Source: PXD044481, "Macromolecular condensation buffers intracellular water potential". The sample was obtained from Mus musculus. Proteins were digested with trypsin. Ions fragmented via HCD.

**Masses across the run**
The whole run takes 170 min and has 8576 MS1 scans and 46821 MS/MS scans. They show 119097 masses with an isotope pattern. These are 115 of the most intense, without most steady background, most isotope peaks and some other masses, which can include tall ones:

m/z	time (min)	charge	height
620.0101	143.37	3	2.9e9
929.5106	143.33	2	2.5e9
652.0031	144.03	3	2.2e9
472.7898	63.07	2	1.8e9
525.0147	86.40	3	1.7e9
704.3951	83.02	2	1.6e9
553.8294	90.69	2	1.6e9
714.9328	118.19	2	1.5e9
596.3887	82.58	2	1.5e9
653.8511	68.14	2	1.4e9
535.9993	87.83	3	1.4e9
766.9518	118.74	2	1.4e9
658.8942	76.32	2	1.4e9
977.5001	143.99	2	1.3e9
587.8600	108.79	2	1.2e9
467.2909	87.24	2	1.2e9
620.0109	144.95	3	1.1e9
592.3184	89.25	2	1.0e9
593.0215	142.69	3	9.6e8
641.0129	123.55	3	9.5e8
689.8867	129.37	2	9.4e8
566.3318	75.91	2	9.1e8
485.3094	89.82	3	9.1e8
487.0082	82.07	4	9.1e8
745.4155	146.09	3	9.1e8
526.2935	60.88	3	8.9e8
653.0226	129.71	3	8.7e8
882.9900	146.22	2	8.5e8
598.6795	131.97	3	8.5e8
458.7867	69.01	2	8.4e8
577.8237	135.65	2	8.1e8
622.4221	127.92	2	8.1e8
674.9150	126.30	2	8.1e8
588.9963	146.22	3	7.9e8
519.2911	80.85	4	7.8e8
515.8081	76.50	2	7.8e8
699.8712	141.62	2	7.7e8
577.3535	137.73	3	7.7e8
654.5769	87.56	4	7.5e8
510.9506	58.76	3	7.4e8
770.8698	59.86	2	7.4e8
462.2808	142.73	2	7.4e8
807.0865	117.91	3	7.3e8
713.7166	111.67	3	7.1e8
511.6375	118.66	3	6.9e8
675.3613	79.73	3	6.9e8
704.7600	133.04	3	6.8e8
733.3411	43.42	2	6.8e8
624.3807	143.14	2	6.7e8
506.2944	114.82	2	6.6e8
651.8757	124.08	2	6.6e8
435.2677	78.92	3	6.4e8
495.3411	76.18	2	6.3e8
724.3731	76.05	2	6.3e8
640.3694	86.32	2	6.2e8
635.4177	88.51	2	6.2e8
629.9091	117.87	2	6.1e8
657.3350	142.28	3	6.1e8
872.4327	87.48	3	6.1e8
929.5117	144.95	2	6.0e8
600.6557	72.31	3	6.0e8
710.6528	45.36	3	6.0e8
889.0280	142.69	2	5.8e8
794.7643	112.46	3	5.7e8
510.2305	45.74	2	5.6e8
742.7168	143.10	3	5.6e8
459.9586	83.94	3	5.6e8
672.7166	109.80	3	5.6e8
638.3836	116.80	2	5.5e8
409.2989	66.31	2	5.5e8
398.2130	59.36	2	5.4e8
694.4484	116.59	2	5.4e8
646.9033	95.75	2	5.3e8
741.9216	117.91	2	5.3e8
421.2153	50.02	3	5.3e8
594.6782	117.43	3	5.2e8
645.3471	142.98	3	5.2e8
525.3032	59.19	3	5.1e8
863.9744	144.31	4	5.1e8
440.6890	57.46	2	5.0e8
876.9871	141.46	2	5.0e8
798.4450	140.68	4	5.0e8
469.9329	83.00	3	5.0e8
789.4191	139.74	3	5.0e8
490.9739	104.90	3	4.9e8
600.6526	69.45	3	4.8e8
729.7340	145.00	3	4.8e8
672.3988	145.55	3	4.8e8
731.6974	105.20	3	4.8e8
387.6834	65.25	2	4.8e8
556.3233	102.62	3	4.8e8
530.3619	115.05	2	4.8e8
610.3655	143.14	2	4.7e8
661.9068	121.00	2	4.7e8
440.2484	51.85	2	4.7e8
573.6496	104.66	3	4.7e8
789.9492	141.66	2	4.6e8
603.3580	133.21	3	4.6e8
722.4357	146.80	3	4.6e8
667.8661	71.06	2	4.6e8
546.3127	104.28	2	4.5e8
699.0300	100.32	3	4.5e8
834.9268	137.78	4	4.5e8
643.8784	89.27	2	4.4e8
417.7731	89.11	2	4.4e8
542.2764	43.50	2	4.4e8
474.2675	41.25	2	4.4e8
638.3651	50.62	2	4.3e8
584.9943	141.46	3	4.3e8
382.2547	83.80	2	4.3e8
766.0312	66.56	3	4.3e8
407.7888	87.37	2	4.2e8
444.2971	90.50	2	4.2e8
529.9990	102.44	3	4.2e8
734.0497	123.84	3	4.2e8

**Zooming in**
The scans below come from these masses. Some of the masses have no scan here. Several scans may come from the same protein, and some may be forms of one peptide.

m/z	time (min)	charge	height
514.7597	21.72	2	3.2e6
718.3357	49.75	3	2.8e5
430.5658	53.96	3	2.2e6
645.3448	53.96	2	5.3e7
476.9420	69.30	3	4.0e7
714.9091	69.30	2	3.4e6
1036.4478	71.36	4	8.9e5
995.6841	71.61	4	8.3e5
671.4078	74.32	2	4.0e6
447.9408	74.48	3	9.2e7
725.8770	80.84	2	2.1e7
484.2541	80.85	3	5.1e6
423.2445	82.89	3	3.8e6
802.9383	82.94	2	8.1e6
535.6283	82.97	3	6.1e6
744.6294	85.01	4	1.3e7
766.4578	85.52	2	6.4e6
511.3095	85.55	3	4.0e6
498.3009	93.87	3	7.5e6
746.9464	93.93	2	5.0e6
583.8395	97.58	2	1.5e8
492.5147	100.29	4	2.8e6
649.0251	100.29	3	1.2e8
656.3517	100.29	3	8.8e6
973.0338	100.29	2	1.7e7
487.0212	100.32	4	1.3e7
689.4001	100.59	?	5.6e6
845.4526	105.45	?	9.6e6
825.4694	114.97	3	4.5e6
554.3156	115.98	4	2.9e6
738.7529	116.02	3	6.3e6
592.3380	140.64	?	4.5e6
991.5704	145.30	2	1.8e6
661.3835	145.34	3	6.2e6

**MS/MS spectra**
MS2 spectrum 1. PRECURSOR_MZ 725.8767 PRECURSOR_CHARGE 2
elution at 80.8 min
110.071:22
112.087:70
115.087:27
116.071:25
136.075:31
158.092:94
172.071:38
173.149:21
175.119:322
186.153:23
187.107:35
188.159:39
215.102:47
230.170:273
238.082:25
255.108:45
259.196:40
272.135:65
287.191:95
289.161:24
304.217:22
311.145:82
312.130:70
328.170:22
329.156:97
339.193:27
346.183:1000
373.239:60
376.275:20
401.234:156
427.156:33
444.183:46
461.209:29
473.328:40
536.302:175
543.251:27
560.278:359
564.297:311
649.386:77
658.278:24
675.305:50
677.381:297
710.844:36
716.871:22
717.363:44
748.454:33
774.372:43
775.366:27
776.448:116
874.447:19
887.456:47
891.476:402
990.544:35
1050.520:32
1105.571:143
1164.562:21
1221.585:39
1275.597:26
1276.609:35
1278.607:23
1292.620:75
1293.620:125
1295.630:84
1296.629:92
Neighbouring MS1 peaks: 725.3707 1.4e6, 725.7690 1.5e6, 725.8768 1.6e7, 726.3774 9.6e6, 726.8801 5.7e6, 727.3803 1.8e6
Annotated peaks:
175.119	y1 +R
289.161	y2 +N
346.183	y3 +G
461.209	y4 +D
560.278	y5 +V
675.305	y6 +D
774.372	y7 +V
887.456	y8 +L
1050.520	y9 +Y
1164.562	y10 +N
287.191	b1 +(tmt)-G
401.234	b2 +N
564.297	b3 +Y
677.381	b4 +L
776.448	b5 +V
891.476	b6 +D
990.544	b7 +V
1105.571	b8 +D
158.092	y1-NH3
272.135	y2-NH3
328.170	y3-H2O
329.156	y3-NH3
444.183	y4-NH3
543.251	y5-NH3
658.278	y6-NH3
874.447	b6-NH3
259.196	a1
373.239	a2
536.302	a3
649.386	a4
748.454	a5
716.871	parent-H2O^2
717.363	parent-NH3^2
172.071	GN internal
187.107	VD-CO internal
215.102	VD internal
112.087	imm(R-NH3)
136.075	imm(Y)
230.170	cleaved tag
Sequence: (tmt)-GNYLVDVDGNR
Assignment confidence: 99%
Close rivals: none

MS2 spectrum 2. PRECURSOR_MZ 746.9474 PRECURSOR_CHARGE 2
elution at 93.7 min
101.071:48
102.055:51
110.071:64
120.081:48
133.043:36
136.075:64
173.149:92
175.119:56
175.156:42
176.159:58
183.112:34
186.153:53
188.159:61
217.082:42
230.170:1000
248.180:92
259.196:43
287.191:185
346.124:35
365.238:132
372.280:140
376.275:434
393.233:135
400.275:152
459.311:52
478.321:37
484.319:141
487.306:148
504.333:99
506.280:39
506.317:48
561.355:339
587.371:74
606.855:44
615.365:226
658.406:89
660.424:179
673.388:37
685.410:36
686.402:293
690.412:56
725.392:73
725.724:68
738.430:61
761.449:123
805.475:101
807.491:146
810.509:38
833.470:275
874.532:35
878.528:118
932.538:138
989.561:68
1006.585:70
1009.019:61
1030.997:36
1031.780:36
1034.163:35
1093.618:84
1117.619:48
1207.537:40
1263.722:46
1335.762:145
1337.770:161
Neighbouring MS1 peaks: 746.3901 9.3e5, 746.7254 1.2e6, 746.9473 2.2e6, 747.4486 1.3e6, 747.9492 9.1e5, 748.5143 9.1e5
Annotated peaks:
376.275	y1 +K(tmt)
504.333	y2 +Q
561.355	y3 +G
660.424	y4 +V
807.491	y5 +F
878.528	y6 +A
1006.585	y7 +Q
1093.618	y8 +S
287.191	b1 +(tmt)-G
400.275	b2 +L
487.306	b3 +S
615.365	b4 +Q
686.402	b5 +A
833.470	b6 +F
932.538	b7 +V
989.561	b8 +G
1117.619	b9 +Q
259.196	a1
372.280	a2
459.311	a3
587.371	a4
658.406	a5
805.475	a6
738.430	parent-NH3^2
101.071	imm(Q)
120.081	imm(F)
230.170	cleaved tag
Sequence: (tmt)-GLSQAFVGQK(tmt)
Assignment confidence: 99%
Close rivals: none

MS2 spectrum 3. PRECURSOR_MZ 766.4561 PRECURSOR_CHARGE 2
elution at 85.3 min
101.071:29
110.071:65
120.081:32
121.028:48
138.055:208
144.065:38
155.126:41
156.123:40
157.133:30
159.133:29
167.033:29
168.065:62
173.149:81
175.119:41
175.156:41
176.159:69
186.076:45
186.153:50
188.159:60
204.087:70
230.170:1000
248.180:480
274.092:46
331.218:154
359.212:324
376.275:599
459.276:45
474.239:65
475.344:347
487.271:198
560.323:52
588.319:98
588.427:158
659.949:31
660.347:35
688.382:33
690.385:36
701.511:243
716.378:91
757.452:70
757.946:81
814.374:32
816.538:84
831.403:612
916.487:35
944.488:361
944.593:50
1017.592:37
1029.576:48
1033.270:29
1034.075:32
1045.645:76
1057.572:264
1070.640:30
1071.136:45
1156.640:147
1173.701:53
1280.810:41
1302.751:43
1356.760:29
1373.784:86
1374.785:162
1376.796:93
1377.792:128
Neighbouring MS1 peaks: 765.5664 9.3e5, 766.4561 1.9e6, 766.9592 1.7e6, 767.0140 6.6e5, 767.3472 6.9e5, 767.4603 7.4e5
Annotated peaks:
376.275	y1 +K(tmt)
475.344	y2 +V
588.427	y3 +I
701.511	y4 +L
816.538	y5 +D
944.593	y6 +Q
1045.645	y7 +T
1173.701	y8 +Q
359.212	b1 +(tmt)-E
487.271	b2 +Q
588.319	b3 +T
716.378	b4 +Q
831.403	b5 +D
944.488	b6 +L
1057.572	b7 +I
1156.640	b8 +V
814.374	b5-NH3
331.218	a1
459.276	a2
560.323	a3
688.382	a4
916.487	a6
1029.576	a7
757.452	parent-H2O^2
757.946	parent-NH3^2
101.071	imm(Q)
230.170	cleaved tag
Sequence: (tmt)-EQTQDLIVK(tmt)
Assignment confidence: 99%
Close rivals: none

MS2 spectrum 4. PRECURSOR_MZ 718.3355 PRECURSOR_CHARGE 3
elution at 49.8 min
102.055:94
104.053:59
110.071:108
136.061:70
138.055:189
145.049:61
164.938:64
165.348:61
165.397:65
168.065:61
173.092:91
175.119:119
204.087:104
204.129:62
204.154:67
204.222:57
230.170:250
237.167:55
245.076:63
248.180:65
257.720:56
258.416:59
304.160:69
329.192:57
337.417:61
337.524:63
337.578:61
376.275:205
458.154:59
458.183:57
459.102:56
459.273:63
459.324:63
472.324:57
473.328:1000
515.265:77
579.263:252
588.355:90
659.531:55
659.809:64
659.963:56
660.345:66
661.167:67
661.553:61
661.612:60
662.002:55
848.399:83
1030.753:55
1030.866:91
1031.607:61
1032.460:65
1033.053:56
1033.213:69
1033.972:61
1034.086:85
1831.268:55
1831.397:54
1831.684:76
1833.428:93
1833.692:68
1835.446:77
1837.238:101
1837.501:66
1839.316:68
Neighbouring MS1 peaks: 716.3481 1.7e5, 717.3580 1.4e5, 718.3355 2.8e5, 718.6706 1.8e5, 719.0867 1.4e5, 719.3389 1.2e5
Annotated peaks:
376.275	y1 +K(tmt)
473.328	y2 +P
237.167	y2^2
588.355	y3 +D
579.263	b3 +(tmt)-DSM(ox)
848.399	b6 +PTA
515.265	b3-CH4SO
102.055	imm(E)
104.053	imm(M)
230.170	cleaved tag
Sequence: (tmt)-DSM(ox)PTATEGDDEADPK(tmt)
Assignment confidence: 90%
Close rivals: none

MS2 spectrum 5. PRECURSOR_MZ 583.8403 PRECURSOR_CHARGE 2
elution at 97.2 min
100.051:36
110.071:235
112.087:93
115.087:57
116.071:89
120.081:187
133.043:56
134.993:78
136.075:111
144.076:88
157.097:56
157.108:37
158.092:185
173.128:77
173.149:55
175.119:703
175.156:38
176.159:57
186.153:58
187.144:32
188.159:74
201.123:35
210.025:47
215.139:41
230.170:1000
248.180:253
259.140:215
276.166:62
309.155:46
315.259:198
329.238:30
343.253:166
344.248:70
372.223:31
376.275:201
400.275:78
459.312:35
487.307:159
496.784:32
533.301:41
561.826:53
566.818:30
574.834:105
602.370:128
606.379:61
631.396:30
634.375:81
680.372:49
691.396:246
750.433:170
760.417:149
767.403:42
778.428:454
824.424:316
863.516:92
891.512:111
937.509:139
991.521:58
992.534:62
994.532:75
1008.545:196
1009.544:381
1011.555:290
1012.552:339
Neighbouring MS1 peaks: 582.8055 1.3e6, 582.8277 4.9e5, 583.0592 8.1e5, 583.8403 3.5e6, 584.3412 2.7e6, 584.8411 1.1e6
Annotated peaks:
175.119	y1 +R
276.166	y2 +T
533.301	y5 +GSI
680.372	y6 +F
767.403	y7 +S
824.424	y8 +G
343.253	b1 +(tmt)-L
400.275	b2 +G
487.307	b3 +S
634.375	b4 +F
691.396	b5 +G
778.428	b6 +S
891.512	b7 +I
157.108	y1-H2O
158.092	y1-NH3
259.140	y2-NH3
372.223	y3-NH3
760.417	b6-H2O
315.259	a1
459.312	a3
606.379	a4
750.433	a6
863.516	a7
574.834	parent-H2O^2
173.128	SI-CO internal
187.144	IT-CO internal
201.123	SI internal
215.139	IT internal
112.087	imm(R-NH3)
120.081	imm(F)
230.170	cleaved tag
Sequence: (tmt)-LGSFGSITR
Assignment confidence: 99%
Close rivals: none

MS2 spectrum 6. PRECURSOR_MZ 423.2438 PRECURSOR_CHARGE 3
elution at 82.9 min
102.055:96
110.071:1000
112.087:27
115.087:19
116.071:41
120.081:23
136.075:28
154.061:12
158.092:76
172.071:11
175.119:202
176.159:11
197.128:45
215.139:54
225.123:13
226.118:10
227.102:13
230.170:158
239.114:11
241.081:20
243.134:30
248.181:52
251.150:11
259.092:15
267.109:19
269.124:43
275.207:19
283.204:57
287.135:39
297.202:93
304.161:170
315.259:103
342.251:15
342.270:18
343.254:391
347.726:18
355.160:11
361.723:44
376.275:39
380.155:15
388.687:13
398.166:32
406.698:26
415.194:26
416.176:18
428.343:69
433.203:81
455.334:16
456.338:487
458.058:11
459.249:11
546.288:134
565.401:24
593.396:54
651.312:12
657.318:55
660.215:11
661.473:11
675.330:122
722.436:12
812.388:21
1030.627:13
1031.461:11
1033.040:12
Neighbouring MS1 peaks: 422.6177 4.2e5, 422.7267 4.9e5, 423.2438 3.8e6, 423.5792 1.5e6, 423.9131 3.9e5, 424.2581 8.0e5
Annotated peaks:
175.119	y1 +R
304.161	y2 +E
433.203	y3 +E
546.288	y4 +L
675.330	y5 +E
812.388	y6 +H
406.698	y6^2
343.254	b1 +(tmt)-L
456.338	b2 +L
593.396	b3 +H
297.202	b3^2
722.436	b4 +E
361.723	b4^2
158.092	y1-NH3
287.135	y2-NH3
415.194	y3-H2O
416.176	y3-NH3
657.318	y5-H2O
315.259	a1
428.343	a2
565.401	a3
215.139	EL-CO internal
225.123	EL-H2O internal
239.114	HE-CO internal
241.081	EE-H2O internal
243.134	EL internal
251.150	LH internal
259.092	EE internal
267.109	HE internal
102.055	imm(E)
110.071	imm(H)
112.087	imm(R-NH3)
230.170	cleaved tag
Sequence: (tmt)-LLHELEER
Assignment confidence: 50%
Close rivals: (tmt)-LLHEIEER (50%)
I/L variants: identical fragment masses.

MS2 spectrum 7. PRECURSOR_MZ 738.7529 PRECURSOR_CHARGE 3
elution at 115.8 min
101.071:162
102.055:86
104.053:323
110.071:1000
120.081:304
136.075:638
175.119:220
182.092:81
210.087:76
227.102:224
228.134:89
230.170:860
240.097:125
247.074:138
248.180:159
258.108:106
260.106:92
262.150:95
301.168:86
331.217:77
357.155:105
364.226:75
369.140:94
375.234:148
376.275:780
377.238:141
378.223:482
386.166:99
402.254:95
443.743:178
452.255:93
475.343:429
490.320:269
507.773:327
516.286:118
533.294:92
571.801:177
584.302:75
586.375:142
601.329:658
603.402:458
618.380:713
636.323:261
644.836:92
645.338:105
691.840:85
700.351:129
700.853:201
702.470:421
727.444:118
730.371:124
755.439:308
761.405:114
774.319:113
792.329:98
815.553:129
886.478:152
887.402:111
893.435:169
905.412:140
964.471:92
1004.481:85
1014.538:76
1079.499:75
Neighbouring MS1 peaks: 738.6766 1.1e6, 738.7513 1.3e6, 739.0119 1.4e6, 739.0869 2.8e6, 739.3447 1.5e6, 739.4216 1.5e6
Annotated peaks:
376.275	y1 +K(tmt)
475.343	y2 +V
603.402	y3 +Q
702.470	y4 +V
815.553	y5 +I
377.238	b1 +(tmt)-F
490.320	b2 +L
618.380	b3 +Q
755.439	b4 +H
378.223	b4^2
886.478	b5 +M
443.743	b5^2
1014.538	b6 +Q
507.773	b6^2
571.801	b7^2 +Q
636.323	b8^2 +E
700.351	b9^2 +Q
586.375	y3-NH3
691.840	b9-NH3^2
727.444	a4
228.134	VQ internal
240.097	QE-H2O internal
258.108	QE internal
260.106	MQ internal
386.166	QQE internal
101.071	imm(Q)
102.055	imm(E)
104.053	imm(M)
110.071	imm(H)
120.081	imm(F)
230.170	cleaved tag
700.853	b9^2+i
Sequence: (tmt)-FLQHMQQEQIVQVK(tmt)
Assignment confidence: 99%
Close rivals: none

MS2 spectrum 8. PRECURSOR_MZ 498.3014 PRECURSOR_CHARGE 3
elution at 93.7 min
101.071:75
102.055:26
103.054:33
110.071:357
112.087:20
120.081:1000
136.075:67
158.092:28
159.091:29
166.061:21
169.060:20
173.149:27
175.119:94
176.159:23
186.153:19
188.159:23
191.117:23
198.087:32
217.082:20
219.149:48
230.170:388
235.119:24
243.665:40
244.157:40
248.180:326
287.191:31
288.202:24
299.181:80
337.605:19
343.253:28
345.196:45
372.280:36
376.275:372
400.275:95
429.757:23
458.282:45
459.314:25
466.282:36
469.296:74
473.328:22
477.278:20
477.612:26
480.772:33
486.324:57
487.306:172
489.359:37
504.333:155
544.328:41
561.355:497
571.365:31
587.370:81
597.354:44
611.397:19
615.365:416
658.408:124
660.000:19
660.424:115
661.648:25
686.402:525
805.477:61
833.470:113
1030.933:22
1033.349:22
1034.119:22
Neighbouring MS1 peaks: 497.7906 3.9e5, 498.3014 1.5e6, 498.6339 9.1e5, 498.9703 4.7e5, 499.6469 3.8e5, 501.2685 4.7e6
The same neutral mass as scan 2, in a different charge state and at about the same time. The peaks in common include scan 2's b3, b4, b5, b6, y1, y2, y3 and y4.
Annotated peaks:
376.275	y1 +K(tmt)
504.333	y2 +Q
561.355	y3 +G
660.424	y4 +V
287.191	b1 +(tmt)-G
400.275	b2 +L
487.306	b3 +S
615.365	b4 +Q
686.402	b5 +A
833.470	b6 +F
486.324	y2-H2O
244.157	y2-NH3^2
544.328	y3-NH3
469.296	b3-H2O
597.354	b4-H2O
372.280	a2
459.314	a3
587.370	a4
658.408	a5
805.477	a6
101.071	imm(Q)
120.081	imm(F)
230.170	cleaved tag
Sequence: (tmt)-GLSQAFVGQK(tmt)
Assignment confidence: 99%
Close rivals: none

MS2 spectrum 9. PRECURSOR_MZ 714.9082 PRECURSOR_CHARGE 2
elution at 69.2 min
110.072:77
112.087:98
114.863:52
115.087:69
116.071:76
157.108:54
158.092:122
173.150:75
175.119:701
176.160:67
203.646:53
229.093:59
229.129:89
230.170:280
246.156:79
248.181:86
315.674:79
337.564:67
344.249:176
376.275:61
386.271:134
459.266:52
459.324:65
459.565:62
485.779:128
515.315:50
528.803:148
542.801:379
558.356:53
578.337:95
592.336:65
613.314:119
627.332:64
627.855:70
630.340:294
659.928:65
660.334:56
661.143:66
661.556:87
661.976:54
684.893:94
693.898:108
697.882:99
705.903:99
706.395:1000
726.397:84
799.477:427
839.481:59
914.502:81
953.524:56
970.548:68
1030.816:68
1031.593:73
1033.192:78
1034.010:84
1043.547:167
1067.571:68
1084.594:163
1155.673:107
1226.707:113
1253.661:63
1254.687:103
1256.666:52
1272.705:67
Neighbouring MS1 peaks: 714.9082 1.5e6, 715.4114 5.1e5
Annotated peaks:
175.119	y1 +R
246.156	y2 +A
459.266	y4 +NV
799.477	y7 +LLN
914.502	y8 +D
1043.547	y9 +E
386.271	b1 +(tmt)-R
515.315	b2 +E
630.340	b3 +D
970.548	b6 +LLN
485.779	b6^2
1084.594	b7 +N
542.801	b7^2
592.336	b8^2 +V
627.855	b9^2 +A
157.108	y1-H2O
158.092	y1-NH3
229.129	y2-NH3
613.314	b3-NH3
726.397	b4-NH3
839.481	b5-NH3
953.524	b6-NH3
1067.571	b7-NH3
705.903	parent-H2O^2
706.395	parent-NH3^2
229.093	NN internal
112.087	imm(R-NH3)
230.170	cleaved tag
Sequence: (tmt)-REDLLNNVAR
Assignment confidence: 99%
Close rivals: none

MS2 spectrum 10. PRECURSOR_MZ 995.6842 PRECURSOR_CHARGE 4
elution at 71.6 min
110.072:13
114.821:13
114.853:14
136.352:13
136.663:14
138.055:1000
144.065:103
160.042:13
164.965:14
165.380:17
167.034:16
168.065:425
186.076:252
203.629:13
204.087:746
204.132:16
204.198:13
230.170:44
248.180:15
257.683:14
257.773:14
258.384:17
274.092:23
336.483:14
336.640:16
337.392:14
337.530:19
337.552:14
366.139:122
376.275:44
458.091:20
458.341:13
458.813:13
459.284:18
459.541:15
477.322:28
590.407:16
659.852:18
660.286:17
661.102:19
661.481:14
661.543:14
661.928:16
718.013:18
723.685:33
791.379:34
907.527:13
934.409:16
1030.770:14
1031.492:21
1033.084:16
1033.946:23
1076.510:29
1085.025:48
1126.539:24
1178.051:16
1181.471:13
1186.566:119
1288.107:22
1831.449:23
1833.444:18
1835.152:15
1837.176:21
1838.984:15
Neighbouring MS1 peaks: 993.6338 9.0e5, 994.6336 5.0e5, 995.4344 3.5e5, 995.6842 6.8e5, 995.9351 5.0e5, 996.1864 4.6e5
Annotated peaks:
376.275	y1 +K(tmt)
477.322	y2 +T
590.407	y3 +L
934.409	b6
1181.471	b8 +C(cam)S
138.055	HexNAc fragment
144.065	HexNAc fragment
168.065	HexNAc-2H2O
186.076	HexNAc-H2O
204.087	HexNAc
366.139	HexHexNAc
723.685	Y0^3
791.379	Y1^3
1085.025	Y0^2
1186.566	Y1^2
1288.107	Y2^2
110.072	imm(H)
230.170	cleaved tag
Sequence: (tmt)-DTC(cam)AQEC(cam)SHFNLTK(tmt) plus an N-glycan near 1810 Da; its composition is open, taking the precursor as the M+1 isotope peak
Assignment confidence: 90%
Close rivals: none

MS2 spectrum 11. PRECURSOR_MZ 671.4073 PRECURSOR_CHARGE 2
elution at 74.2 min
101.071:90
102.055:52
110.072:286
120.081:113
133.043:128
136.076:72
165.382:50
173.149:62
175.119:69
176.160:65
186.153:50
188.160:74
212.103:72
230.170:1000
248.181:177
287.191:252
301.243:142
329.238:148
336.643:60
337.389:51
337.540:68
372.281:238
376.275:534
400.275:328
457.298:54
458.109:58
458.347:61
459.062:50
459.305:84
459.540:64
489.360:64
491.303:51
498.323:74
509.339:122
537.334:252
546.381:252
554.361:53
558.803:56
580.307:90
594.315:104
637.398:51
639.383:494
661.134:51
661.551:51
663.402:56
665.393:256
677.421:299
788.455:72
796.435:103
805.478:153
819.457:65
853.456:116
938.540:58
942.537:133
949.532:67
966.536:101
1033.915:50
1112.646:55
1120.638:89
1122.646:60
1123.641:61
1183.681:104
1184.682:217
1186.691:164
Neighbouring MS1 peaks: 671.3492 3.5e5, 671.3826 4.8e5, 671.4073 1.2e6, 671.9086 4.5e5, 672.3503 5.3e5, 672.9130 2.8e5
Annotated peaks:
376.275	y1 +K(tmt)
489.360	y2 +I
546.381	y3 +G
677.421	y4 +M
805.478	y5 +Q
942.537	y6 +H
287.191	b1 +(tmt)-G
400.275	b2 +L
537.334	b3 +H
665.393	b4 +Q
796.435	b5 +M
853.456	b6 +G
966.536	b7 +I
788.455	y5-NH3
372.281	a2
509.339	a3
637.398	a4
938.540	a7
101.071	imm(Q)
110.072	imm(H)
230.170	cleaved tag
Sequence: (tmt)-GLHQMGIK(tmt)
Assignment confidence: 99%
Close rivals: none

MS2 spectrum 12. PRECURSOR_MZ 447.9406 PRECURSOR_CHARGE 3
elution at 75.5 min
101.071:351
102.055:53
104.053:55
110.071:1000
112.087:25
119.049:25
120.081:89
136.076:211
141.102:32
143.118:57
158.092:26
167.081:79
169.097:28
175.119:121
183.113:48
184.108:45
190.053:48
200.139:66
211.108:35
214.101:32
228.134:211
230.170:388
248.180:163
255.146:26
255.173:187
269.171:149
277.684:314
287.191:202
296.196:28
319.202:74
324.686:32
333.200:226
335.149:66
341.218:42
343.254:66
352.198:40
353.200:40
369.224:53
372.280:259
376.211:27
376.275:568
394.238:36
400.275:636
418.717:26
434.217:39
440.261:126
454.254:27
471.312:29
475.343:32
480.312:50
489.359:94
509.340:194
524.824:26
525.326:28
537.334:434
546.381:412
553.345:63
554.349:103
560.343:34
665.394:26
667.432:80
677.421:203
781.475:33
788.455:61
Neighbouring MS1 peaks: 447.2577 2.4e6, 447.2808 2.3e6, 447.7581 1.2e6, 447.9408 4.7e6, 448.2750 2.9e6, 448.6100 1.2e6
Same neutral mass as scan 11, in a different charge state. Recurring here: that scan's b1, b2, b3, b4, y1, y2, y3 and y4.
Annotated peaks:
376.275	y1 +K(tmt)
489.359	y2 +I
546.381	y3 +G
677.421	y4 +M
287.191	b1 +(tmt)-G
400.275	b2 +L
537.334	b3 +H
269.171	b3^2
665.394	b4 +Q
333.200	b4^2
788.455	y5-NH3
324.686	b4-NH3^2
418.717	b6-NH3^2
372.280	a2
509.340	a3
101.071	imm(Q)
104.053	imm(M)
110.071	imm(H)
230.170	cleaved tag
Sequence: (tmt)-GLHQMGIK(tmt)
Assignment confidence: 99%
Close rivals: none

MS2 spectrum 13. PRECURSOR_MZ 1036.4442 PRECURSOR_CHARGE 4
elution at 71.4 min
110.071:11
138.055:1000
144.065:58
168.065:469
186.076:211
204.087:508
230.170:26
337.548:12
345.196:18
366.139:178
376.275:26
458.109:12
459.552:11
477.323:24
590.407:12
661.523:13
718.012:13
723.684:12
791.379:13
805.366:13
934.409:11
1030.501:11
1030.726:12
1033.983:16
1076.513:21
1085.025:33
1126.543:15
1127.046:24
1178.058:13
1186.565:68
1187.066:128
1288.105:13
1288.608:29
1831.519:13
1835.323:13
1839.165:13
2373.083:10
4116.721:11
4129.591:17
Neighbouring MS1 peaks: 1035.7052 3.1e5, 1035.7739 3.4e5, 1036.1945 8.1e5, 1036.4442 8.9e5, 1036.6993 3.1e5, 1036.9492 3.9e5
Annotated peaks:
376.275	y1 +K(tmt)
477.323	y2 +T
590.407	y3 +L
345.196	b1 +(tmt)-D
805.366	b5
934.409	b6 +E
138.055	HexNAc fragment
144.065	HexNAc fragment
168.065	HexNAc-2H2O
186.076	HexNAc-H2O
204.087	HexNAc
366.139	HexHexNAc
723.684	Y0^3
791.379	Y1^3
1085.025	Y0^2
1186.565	Y1^2
1288.105	Y2^2
110.071	imm(H)
230.170	cleaved tag
1187.066	Y1^2+i
1288.608	Y2^2+i
Sequence: (tmt)-DTC(cam)AQEC(cam)SHFNLTK(tmt) with an N-glycan of about 1972 Da, composition not settled, taking the precursor as the M+2 isotope peak
Assignment confidence: 90%
Close rivals: none

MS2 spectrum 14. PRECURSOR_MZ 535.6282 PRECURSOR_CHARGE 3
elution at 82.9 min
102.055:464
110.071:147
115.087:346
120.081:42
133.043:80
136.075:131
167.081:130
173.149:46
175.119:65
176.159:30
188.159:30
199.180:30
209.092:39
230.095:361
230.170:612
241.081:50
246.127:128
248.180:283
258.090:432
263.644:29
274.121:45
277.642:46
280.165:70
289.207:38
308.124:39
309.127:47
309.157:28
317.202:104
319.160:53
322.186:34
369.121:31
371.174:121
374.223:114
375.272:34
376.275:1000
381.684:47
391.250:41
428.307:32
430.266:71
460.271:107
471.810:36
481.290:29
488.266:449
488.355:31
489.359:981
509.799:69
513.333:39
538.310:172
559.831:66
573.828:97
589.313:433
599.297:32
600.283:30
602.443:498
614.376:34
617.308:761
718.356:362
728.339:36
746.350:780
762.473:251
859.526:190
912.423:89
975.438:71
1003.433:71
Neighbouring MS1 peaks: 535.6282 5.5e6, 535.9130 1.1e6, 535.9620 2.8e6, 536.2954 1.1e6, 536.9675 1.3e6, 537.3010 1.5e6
Annotated peaks:
376.275	y1 +K(tmt)
489.359	y2 +L
602.443	y3 +L
762.473	y4 +C(cam)
859.526	y5 +P
430.266	y5^2
317.202	b1 +(tmt)-S
374.223	b2 +G
488.266	b3 +N
617.308	b4 +E
746.350	b5 +E
1003.433	b7 +PC(cam)
599.297	b4-H2O
600.283	b4-NH3
728.339	b5-H2O
289.207	a1
460.271	a3
589.313	a4
718.356	a5
975.438	a7
230.095	PC(cam)-CO internal
246.127	C(cam)L-CO internal
258.090	PC(cam) internal
274.121	C(cam)L internal
371.174	PC(cam)L internal
102.055	imm(E)
133.043	imm(C(cam))
230.170	cleaved tag
Sequence: (tmt)-SGNEEPC(cam)LLK(tmt)
Assignment confidence: 99%
Close rivals: none

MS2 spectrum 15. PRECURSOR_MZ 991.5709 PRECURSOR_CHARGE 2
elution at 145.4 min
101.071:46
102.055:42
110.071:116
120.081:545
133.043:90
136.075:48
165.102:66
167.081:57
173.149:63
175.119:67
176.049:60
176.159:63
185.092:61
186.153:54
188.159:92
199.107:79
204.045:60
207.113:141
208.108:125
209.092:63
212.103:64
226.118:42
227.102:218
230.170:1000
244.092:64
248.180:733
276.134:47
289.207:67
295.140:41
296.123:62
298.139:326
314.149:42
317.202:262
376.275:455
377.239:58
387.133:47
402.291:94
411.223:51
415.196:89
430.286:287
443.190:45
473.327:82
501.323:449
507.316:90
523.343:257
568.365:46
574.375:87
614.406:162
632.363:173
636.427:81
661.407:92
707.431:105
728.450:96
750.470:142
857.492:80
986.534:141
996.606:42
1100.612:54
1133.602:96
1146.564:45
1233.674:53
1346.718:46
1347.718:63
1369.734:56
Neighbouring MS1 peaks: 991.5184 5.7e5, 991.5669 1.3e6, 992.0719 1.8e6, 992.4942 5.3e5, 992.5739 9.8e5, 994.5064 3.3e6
Annotated peaks:
376.275	y1 +K(tmt)
523.343	y2 +F
636.427	y3 +I
750.470	y4 +N
996.606	y6 +FV
317.202	b1 +(tmt)-S
430.286	b2 +L
501.323	b3 +A
614.406	b4 +I
728.450	b5 +N
857.492	b6 +E
986.534	b7 +E
1133.602	b8 +F
1346.718	b10 +VN
289.207	a1
402.291	a2
473.327	a3
102.055	imm(E)
120.081	imm(F)
230.170	cleaved tag
1347.718	b10+i
Sequence: (tmt)-SLAINEEFVNIFK(tmt)
Assignment confidence: 99%
Close rivals: none

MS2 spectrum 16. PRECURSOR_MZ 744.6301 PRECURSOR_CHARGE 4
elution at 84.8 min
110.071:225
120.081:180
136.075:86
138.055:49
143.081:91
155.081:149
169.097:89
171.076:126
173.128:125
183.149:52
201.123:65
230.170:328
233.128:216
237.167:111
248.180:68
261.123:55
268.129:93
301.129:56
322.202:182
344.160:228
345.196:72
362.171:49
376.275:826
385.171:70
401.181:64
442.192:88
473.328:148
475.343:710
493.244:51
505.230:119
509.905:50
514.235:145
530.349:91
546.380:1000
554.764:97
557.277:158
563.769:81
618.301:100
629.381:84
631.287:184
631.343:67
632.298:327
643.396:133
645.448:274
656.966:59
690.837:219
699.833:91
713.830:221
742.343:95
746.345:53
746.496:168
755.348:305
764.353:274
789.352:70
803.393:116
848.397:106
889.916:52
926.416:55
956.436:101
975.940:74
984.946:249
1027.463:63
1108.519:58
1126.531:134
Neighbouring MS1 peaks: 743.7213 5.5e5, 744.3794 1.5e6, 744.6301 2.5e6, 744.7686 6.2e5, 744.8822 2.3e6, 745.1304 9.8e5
Annotated peaks:
376.275	y1 +K(tmt)
475.343	y2 +V
546.380	y3 +A
645.448	y4 +V
746.496	y5 +T
345.196	b1 +(tmt)-D
631.287	b4 +NGD
789.352	b6 +GT
926.416	b7 +H
1027.463	b8 +T
514.235	b8^2
1126.531	b9 +V
563.769	b9^2
632.298	b10^2 +H
713.830	b11^2 +Y
764.353	b12^2 +T
509.905	b12^3
848.397	b14^2 +PA
956.436	b16^2 +TD
984.946	b17^2 +G
656.966	b17^3
505.230	b8-H2O^2
1108.519	b9-H2O
554.764	b9-H2O^2
755.348	b12-H2O^2
889.916	b15-H2O^2
975.940	b17-H2O^2
155.081	GP internal
169.097	PA internal
173.128	TV-CO internal
201.123	TV internal
233.128	PY-CO internal
261.123	PY internal
301.129	HY internal
344.160	YTP-H2O internal
362.171	YTP internal
385.171	PATD internal
442.192	PATDG internal
631.343	PYTVAV internal
110.071	imm(H)
136.075	imm(Y)
230.170	cleaved tag
Sequence: (tmt)-DNGDGTHTVHYTPATDGPYTVAVK(tmt) selected as M+1
Assignment confidence: 99%
Close rivals: none

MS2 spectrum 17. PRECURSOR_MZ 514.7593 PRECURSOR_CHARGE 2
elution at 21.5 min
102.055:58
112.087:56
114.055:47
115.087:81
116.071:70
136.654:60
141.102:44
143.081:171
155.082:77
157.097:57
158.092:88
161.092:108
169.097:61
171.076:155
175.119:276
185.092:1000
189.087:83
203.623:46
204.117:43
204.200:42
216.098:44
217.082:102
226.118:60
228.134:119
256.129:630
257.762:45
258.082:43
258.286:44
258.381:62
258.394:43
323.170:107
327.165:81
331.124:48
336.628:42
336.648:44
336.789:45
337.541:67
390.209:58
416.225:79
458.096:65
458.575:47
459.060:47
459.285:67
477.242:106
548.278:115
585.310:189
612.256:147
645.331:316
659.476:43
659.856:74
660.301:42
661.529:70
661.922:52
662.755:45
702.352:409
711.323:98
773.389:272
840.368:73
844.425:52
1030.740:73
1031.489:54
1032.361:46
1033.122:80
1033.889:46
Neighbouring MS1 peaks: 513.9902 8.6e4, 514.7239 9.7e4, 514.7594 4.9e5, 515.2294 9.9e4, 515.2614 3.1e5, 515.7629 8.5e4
Annotated peaks: none made
Sequence: no reliable match

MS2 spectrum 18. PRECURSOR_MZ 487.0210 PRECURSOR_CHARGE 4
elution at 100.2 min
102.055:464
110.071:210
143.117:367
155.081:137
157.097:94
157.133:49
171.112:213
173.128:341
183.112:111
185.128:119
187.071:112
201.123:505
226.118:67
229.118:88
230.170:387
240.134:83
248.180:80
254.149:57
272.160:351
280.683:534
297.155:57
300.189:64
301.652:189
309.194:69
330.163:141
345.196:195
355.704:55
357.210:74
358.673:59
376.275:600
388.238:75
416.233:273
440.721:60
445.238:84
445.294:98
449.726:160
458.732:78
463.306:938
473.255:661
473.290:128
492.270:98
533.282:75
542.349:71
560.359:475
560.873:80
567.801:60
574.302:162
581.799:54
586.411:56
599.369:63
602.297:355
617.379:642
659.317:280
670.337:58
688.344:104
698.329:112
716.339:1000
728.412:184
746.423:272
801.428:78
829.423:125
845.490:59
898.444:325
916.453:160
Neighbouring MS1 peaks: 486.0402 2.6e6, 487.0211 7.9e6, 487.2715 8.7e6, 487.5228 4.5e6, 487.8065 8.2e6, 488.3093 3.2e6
Annotated peaks:
376.275	y1 +K(tmt)
463.306	y2 +S
560.359	y3 +P
280.683	y3^2
617.379	y4 +G
309.194	y4^2
746.423	y5 +E
845.490	y6 +V
345.196	b1 +(tmt)-D
416.233	b2 +A
473.255	b3 +G
602.297	b4 +E
659.317	b5 +G
716.339	b6 +G
829.423	b7 +L
916.453	b8 +S
445.294	y2-H2O
542.349	y3-H2O
599.369	y4-H2O
300.189	y4-H2O^2
728.412	y5-H2O
698.329	b6-H2O
898.444	b8-H2O
388.238	a2
574.302	a4
688.344	a6
801.428	a7
143.117	GL-CO internal
155.081	GP internal
157.133	LA-CO internal
171.112	GL internal
173.128	LS-CO internal
183.112	LS-H2O internal
185.128	LA internal
187.071	GE internal
201.123	LS internal
229.118	VE internal
254.149	SLA-H2O internal
272.160	SLA internal
102.055	imm(E)
230.170	cleaved tag
Sequence: (tmt)-DAGEGGLSLAVEGPSK(tmt)
Assignment confidence: 99%
Close rivals: none

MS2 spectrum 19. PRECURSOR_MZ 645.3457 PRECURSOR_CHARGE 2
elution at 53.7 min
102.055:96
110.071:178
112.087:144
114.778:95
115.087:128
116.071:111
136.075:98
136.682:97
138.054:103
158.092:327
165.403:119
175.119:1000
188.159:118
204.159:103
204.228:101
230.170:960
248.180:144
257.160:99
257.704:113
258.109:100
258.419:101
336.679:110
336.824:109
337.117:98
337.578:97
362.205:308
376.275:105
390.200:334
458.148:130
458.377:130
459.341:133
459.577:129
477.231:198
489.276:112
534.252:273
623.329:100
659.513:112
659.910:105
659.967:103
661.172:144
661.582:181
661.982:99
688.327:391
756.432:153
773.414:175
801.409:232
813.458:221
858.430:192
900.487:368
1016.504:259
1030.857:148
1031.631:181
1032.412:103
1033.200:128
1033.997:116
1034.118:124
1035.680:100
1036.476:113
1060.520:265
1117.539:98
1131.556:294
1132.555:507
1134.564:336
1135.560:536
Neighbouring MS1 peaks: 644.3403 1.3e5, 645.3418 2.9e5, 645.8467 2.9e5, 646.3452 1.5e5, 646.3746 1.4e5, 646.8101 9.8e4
Annotated peaks:
175.119	y1 +R
489.276	y5
756.432	y8 +PGL
813.458	y9 +G
900.487	y10 +S
390.200	b1 +(tmt)-C(cam)
477.231	b2 +S
534.252	b3 +G
688.327	b5 +PG
801.409	b6 +L
858.430	b7 +G
1016.504	b9 +TG
158.092	y1-NH3
257.160	y2-NH3
362.205	a1
773.414	a6
112.087	imm(R-NH3)
230.170	cleaved tag
Sequence: (tmt)-C(cam)SGPGLGTGVR
Assignment confidence: 99%
Close rivals: none

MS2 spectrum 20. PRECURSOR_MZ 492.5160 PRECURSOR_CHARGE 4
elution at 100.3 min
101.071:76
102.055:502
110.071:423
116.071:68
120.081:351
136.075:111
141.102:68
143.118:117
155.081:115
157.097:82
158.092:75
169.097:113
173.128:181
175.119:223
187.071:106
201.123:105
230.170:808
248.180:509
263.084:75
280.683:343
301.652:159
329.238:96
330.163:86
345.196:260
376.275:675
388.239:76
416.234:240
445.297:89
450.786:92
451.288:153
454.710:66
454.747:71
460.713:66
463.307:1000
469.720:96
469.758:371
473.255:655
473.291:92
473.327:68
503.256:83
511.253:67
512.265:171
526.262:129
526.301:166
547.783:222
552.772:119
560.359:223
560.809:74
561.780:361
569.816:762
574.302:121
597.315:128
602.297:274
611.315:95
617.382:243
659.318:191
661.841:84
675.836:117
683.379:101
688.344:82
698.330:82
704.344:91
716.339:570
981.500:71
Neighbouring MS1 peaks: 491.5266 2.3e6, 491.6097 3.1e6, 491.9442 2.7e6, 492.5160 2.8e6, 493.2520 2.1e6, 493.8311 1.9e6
Compared with scan 18, the neutral mass is about 21.98 Da heavier. Recurring here: that scan's b4, b5, b6, y1, y2, y3, y3^2 and y4.
Annotated peaks:
376.275	y1 +K(tmt)
463.307	y2 +S
560.359	y3 +P
280.683	y3^2
617.382	y4 +G
469.758	y7^2 +AVE(na)
526.301	y8^2 +L
569.816	y9^2 +S
683.379	y12^2 +GGL
345.196	b1 +(tmt)-D
416.234	b2 +A
473.255	b3 +G
602.297	b4 +E
659.318	b5 +G
716.339	b6 +G
445.297	y2-H2O
560.809	y9-H2O^2
698.330	b6-H2O
388.239	a2
574.302	a4
688.344	a6
155.081	GP internal
173.128	LS-CO internal
187.071	GE internal
201.123	LS internal
102.055	imm(E)
230.170	cleaved tag
Sequence: (tmt)-DAGEGGLSLAVEGPSK(tmt), carrying a sodium ion in place of a proton (+21.982 Da) at an undetermined site
Assignment confidence: 90%
Close rivals: none

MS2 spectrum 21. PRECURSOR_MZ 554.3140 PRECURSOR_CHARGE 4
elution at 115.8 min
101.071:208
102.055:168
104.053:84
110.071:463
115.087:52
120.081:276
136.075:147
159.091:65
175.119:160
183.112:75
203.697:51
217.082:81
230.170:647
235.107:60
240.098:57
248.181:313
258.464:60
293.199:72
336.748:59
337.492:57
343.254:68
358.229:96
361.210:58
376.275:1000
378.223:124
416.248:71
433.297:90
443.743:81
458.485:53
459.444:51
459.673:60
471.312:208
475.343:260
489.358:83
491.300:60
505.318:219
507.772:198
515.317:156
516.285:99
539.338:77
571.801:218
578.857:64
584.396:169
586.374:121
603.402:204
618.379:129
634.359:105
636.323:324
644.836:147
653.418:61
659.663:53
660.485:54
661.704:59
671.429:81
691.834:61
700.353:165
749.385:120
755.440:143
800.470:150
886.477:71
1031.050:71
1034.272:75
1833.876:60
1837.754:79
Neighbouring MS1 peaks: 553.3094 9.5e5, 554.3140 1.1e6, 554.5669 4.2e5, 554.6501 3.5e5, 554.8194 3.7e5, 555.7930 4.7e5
Same neutral mass as scan 7, in a different charge state and at about the same time. The peaks in common include scan 7's b5^2, b6^2, b7^2, b8^2, b9^2, y1, y2 and y3.
Annotated peaks:
376.275	y1 +K(tmt)
475.343	y2 +V
603.402	y3 +Q
618.379	b3 +(tmt)-FLQ
755.440	b4 +H
378.223	b4^2
886.477	b5 +M
443.743	b5^2
507.772	b6^2 +Q
571.801	b7^2 +Q
636.323	b8^2 +E
700.353	b9^2 +Q
586.374	y3-NH3
691.834	b9-NH3^2
101.071	imm(Q)
102.055	imm(E)
104.053	imm(M)
110.071	imm(H)
120.081	imm(F)
230.170	cleaved tag
Sequence: (tmt)-FLQHMQQEQIVQVK(tmt)
Assignment confidence: 90%
Close rivals: none
Another precursor seems to contribute: (tmt)-QLLSELDEEK(tmt) (3+), giving b2 471.312, y2 505.318, b3 584.396, y3 634.359, b4 671.429, y4 749.385, b5 800.470

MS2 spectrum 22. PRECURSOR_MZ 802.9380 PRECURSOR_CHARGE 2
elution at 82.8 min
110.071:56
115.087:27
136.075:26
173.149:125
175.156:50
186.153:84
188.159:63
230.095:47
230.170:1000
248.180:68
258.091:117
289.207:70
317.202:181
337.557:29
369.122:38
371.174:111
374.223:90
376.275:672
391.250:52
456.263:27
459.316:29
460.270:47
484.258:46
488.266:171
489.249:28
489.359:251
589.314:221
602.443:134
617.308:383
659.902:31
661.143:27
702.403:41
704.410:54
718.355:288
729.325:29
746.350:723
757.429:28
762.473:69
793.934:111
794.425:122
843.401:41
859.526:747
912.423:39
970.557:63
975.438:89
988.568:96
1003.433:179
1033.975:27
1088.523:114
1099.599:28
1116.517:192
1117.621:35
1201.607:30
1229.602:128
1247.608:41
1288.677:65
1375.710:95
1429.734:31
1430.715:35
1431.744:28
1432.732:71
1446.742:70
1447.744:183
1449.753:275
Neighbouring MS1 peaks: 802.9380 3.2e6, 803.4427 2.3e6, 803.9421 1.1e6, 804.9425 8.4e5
Same neutral mass as scan 14, at another charge and at about the same time. Recurring here: that scan's b4, b5, b7, y1, y2, y3, y4 and y5.
Annotated peaks:
376.275	y1 +K(tmt)
489.359	y2 +L
602.443	y3 +L
762.473	y4 +C(cam)
859.526	y5 +P
988.568	y6 +E
1288.677	y9 +GNE
317.202	b1 +(tmt)-S
374.223	b2 +G
488.266	b3 +N
617.308	b4 +E
746.350	b5 +E
843.401	b6 +P
1003.433	b7 +C(cam)
1116.517	b8 +L
1229.602	b9 +L
970.557	y6-H2O
1099.599	y7-H2O
729.325	b5-NH3
289.207	a1
460.270	a3
589.314	a4
718.355	a5
975.438	a7
1088.523	a8
1201.607	a9
793.934	parent-H2O^2
794.425	parent-NH3^2
230.095	PC(cam)-CO internal
258.091	PC(cam) internal
371.174	PC(cam)L internal
484.258	PC(cam)LL internal
230.170	cleaved tag
Sequence: (tmt)-SGNEEPC(cam)LLK(tmt)
Assignment confidence: 99%
Close rivals: none

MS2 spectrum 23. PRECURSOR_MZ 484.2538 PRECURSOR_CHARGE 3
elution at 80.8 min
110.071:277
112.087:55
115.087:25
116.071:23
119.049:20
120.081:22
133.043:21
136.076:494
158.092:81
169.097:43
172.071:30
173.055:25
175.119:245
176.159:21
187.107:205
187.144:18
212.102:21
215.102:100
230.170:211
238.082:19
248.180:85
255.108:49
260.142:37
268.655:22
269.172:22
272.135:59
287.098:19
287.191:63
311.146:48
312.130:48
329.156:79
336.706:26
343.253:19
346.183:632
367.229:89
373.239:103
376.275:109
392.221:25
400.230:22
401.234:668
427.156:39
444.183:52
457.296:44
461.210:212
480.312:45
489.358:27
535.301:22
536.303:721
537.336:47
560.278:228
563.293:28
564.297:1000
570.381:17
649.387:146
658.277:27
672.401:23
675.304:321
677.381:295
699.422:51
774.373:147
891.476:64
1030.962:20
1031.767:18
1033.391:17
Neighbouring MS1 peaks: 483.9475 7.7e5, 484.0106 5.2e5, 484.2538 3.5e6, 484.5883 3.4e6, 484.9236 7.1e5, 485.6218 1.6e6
Same neutral mass as scan 1, in a different charge state and at about the same time. The peaks in common include that scan's b4, b6, y1, y3, y4, y5, y6 and y7.
Annotated peaks:
175.119	y1 +R
346.183	y3 +GN
461.210	y4 +D
560.278	y5 +V
675.304	y6 +D
774.373	y7 +V
287.191	b1 +(tmt)-G
401.234	b2 +N
564.297	b3 +Y
677.381	b4 +L
891.476	b6 +VD
158.092	y1-NH3
272.135	y2-NH3
329.156	y3-NH3
444.183	y4-NH3
658.277	y6-NH3
373.239	a2
536.303	a3
649.387	a4
172.071	GN internal
173.055	DG internal
187.107	VD-CO internal
215.102	VD internal
287.098	DGN internal
112.087	imm(R-NH3)
136.076	imm(Y)
230.170	cleaved tag
Sequence: (tmt)-GNYLVDVDGNR
Assignment confidence: 99%
Close rivals: none

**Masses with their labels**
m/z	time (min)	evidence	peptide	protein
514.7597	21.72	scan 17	not assigned	-
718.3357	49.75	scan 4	(tmt)-DSM(ox)PTATEGDDEADPK(tmt)	Eefsec
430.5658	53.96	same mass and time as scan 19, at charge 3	(tmt)-C(cam)SGPGLGTGVR	Flnc
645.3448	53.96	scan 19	(tmt)-C(cam)SGPGLGTGVR	Flnc
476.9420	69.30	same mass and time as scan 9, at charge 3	(tmt)-REDLLNNVAR	Abat
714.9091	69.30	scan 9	(tmt)-REDLLNNVAR	Abat
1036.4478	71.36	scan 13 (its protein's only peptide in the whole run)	(tmt)-DTC(cam)AQEC(cam)SHFNLTK(tmt) with an N-glycan of about 1972 Da, composition not settled, taking the precursor as the M+2 isotope peak	Itgb1 (rests on one peptide)
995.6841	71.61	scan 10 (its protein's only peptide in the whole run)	(tmt)-DTC(cam)AQEC(cam)SHFNLTK(tmt) with an N-glycan of about 1810 Da, composition not settled, taking the precursor as the M+1 isotope peak	Itgb1 (rests on one peptide)
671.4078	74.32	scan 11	(tmt)-GLHQMGIK(tmt)	Flnc
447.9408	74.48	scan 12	(tmt)-GLHQMGIK(tmt)	Flnc
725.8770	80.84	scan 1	(tmt)-GNYLVDVDGNR	Abat
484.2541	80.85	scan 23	(tmt)-GNYLVDVDGNR	Abat
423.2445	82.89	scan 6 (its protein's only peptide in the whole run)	(tmt)-LLHELEER (I or L uncertain)	Znf536 (rests on one peptide)
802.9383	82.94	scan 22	(tmt)-SGNEEPC(cam)LLK(tmt)	Flnc
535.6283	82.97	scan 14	(tmt)-SGNEEPC(cam)LLK(tmt)	Flnc
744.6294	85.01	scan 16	(tmt)-DNGDGTHTVHYTPATDGPYTVAVK(tmt) selected as M+1	Flnc
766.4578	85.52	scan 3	(tmt)-EQTQDLIVK(tmt)	Cog6
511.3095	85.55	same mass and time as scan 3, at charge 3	(tmt)-EQTQDLIVK(tmt)	Cog6
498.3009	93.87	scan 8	(tmt)-GLSQAFVGQK(tmt)	Flnc
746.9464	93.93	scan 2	(tmt)-GLSQAFVGQK(tmt)	Flnc
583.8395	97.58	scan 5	(tmt)-LGSFGSITR	Flnc
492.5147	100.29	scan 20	(tmt)-DAGEGGLSLAVEGPSK(tmt) and a sodium ion in place of a proton (+21.982 Da), position not fixed by the fragments	Flnc
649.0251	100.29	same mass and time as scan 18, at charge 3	(tmt)-DAGEGGLSLAVEGPSK(tmt)	Flnc
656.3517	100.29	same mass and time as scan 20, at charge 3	(tmt)-DAGEGGLSLAVEGPSK(tmt) with a sodium ion in place of a proton (+21.982 Da); the site is not settled	Flnc
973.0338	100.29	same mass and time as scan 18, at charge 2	(tmt)-DAGEGGLSLAVEGPSK(tmt)	Flnc
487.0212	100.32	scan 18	(tmt)-DAGEGGLSLAVEGPSK(tmt)	Flnc
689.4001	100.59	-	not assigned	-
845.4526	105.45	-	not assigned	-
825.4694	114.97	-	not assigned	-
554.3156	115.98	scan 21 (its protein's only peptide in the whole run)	(tmt)-FLQHMQQEQIVQVK(tmt)	Eif2d (rests on one peptide)
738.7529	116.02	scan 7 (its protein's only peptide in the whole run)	(tmt)-FLQHMQQEQIVQVK(tmt)	Eif2d (rests on one peptide)
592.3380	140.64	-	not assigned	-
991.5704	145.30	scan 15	(tmt)-SLAINEEFVNIFK(tmt)	Cog6
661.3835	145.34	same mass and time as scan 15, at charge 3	(tmt)-SLAINEEFVNIFK(tmt)	Cog6

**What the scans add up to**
- Scans 1, 9 and 23: 2 peptides of 4-aminobutyrate aminotransferase, mitochondrial (Abat, P61922). These scans cover residues 82-92 and 401-410 of its 500 residues.
- Scans 2, 5, 8, 11, 12, 14, 16, 18, 19, 20 and 22: 7 peptides of Filamin-C (Flnc, Q8VHX6). These scans cover residues 1449-1459, 1496-1519, 1833-1840, 1887-1902, 1986-1995, 2232-2240 and 2645-2654 of its 2726 residues.
- Scans 3 and 15: 2 peptides of Conserved oligomeric Golgi complex subunit 6 (Cog6, Q8R3I3). These scans cover residues 83-95 and 127-135 of its 657 residues.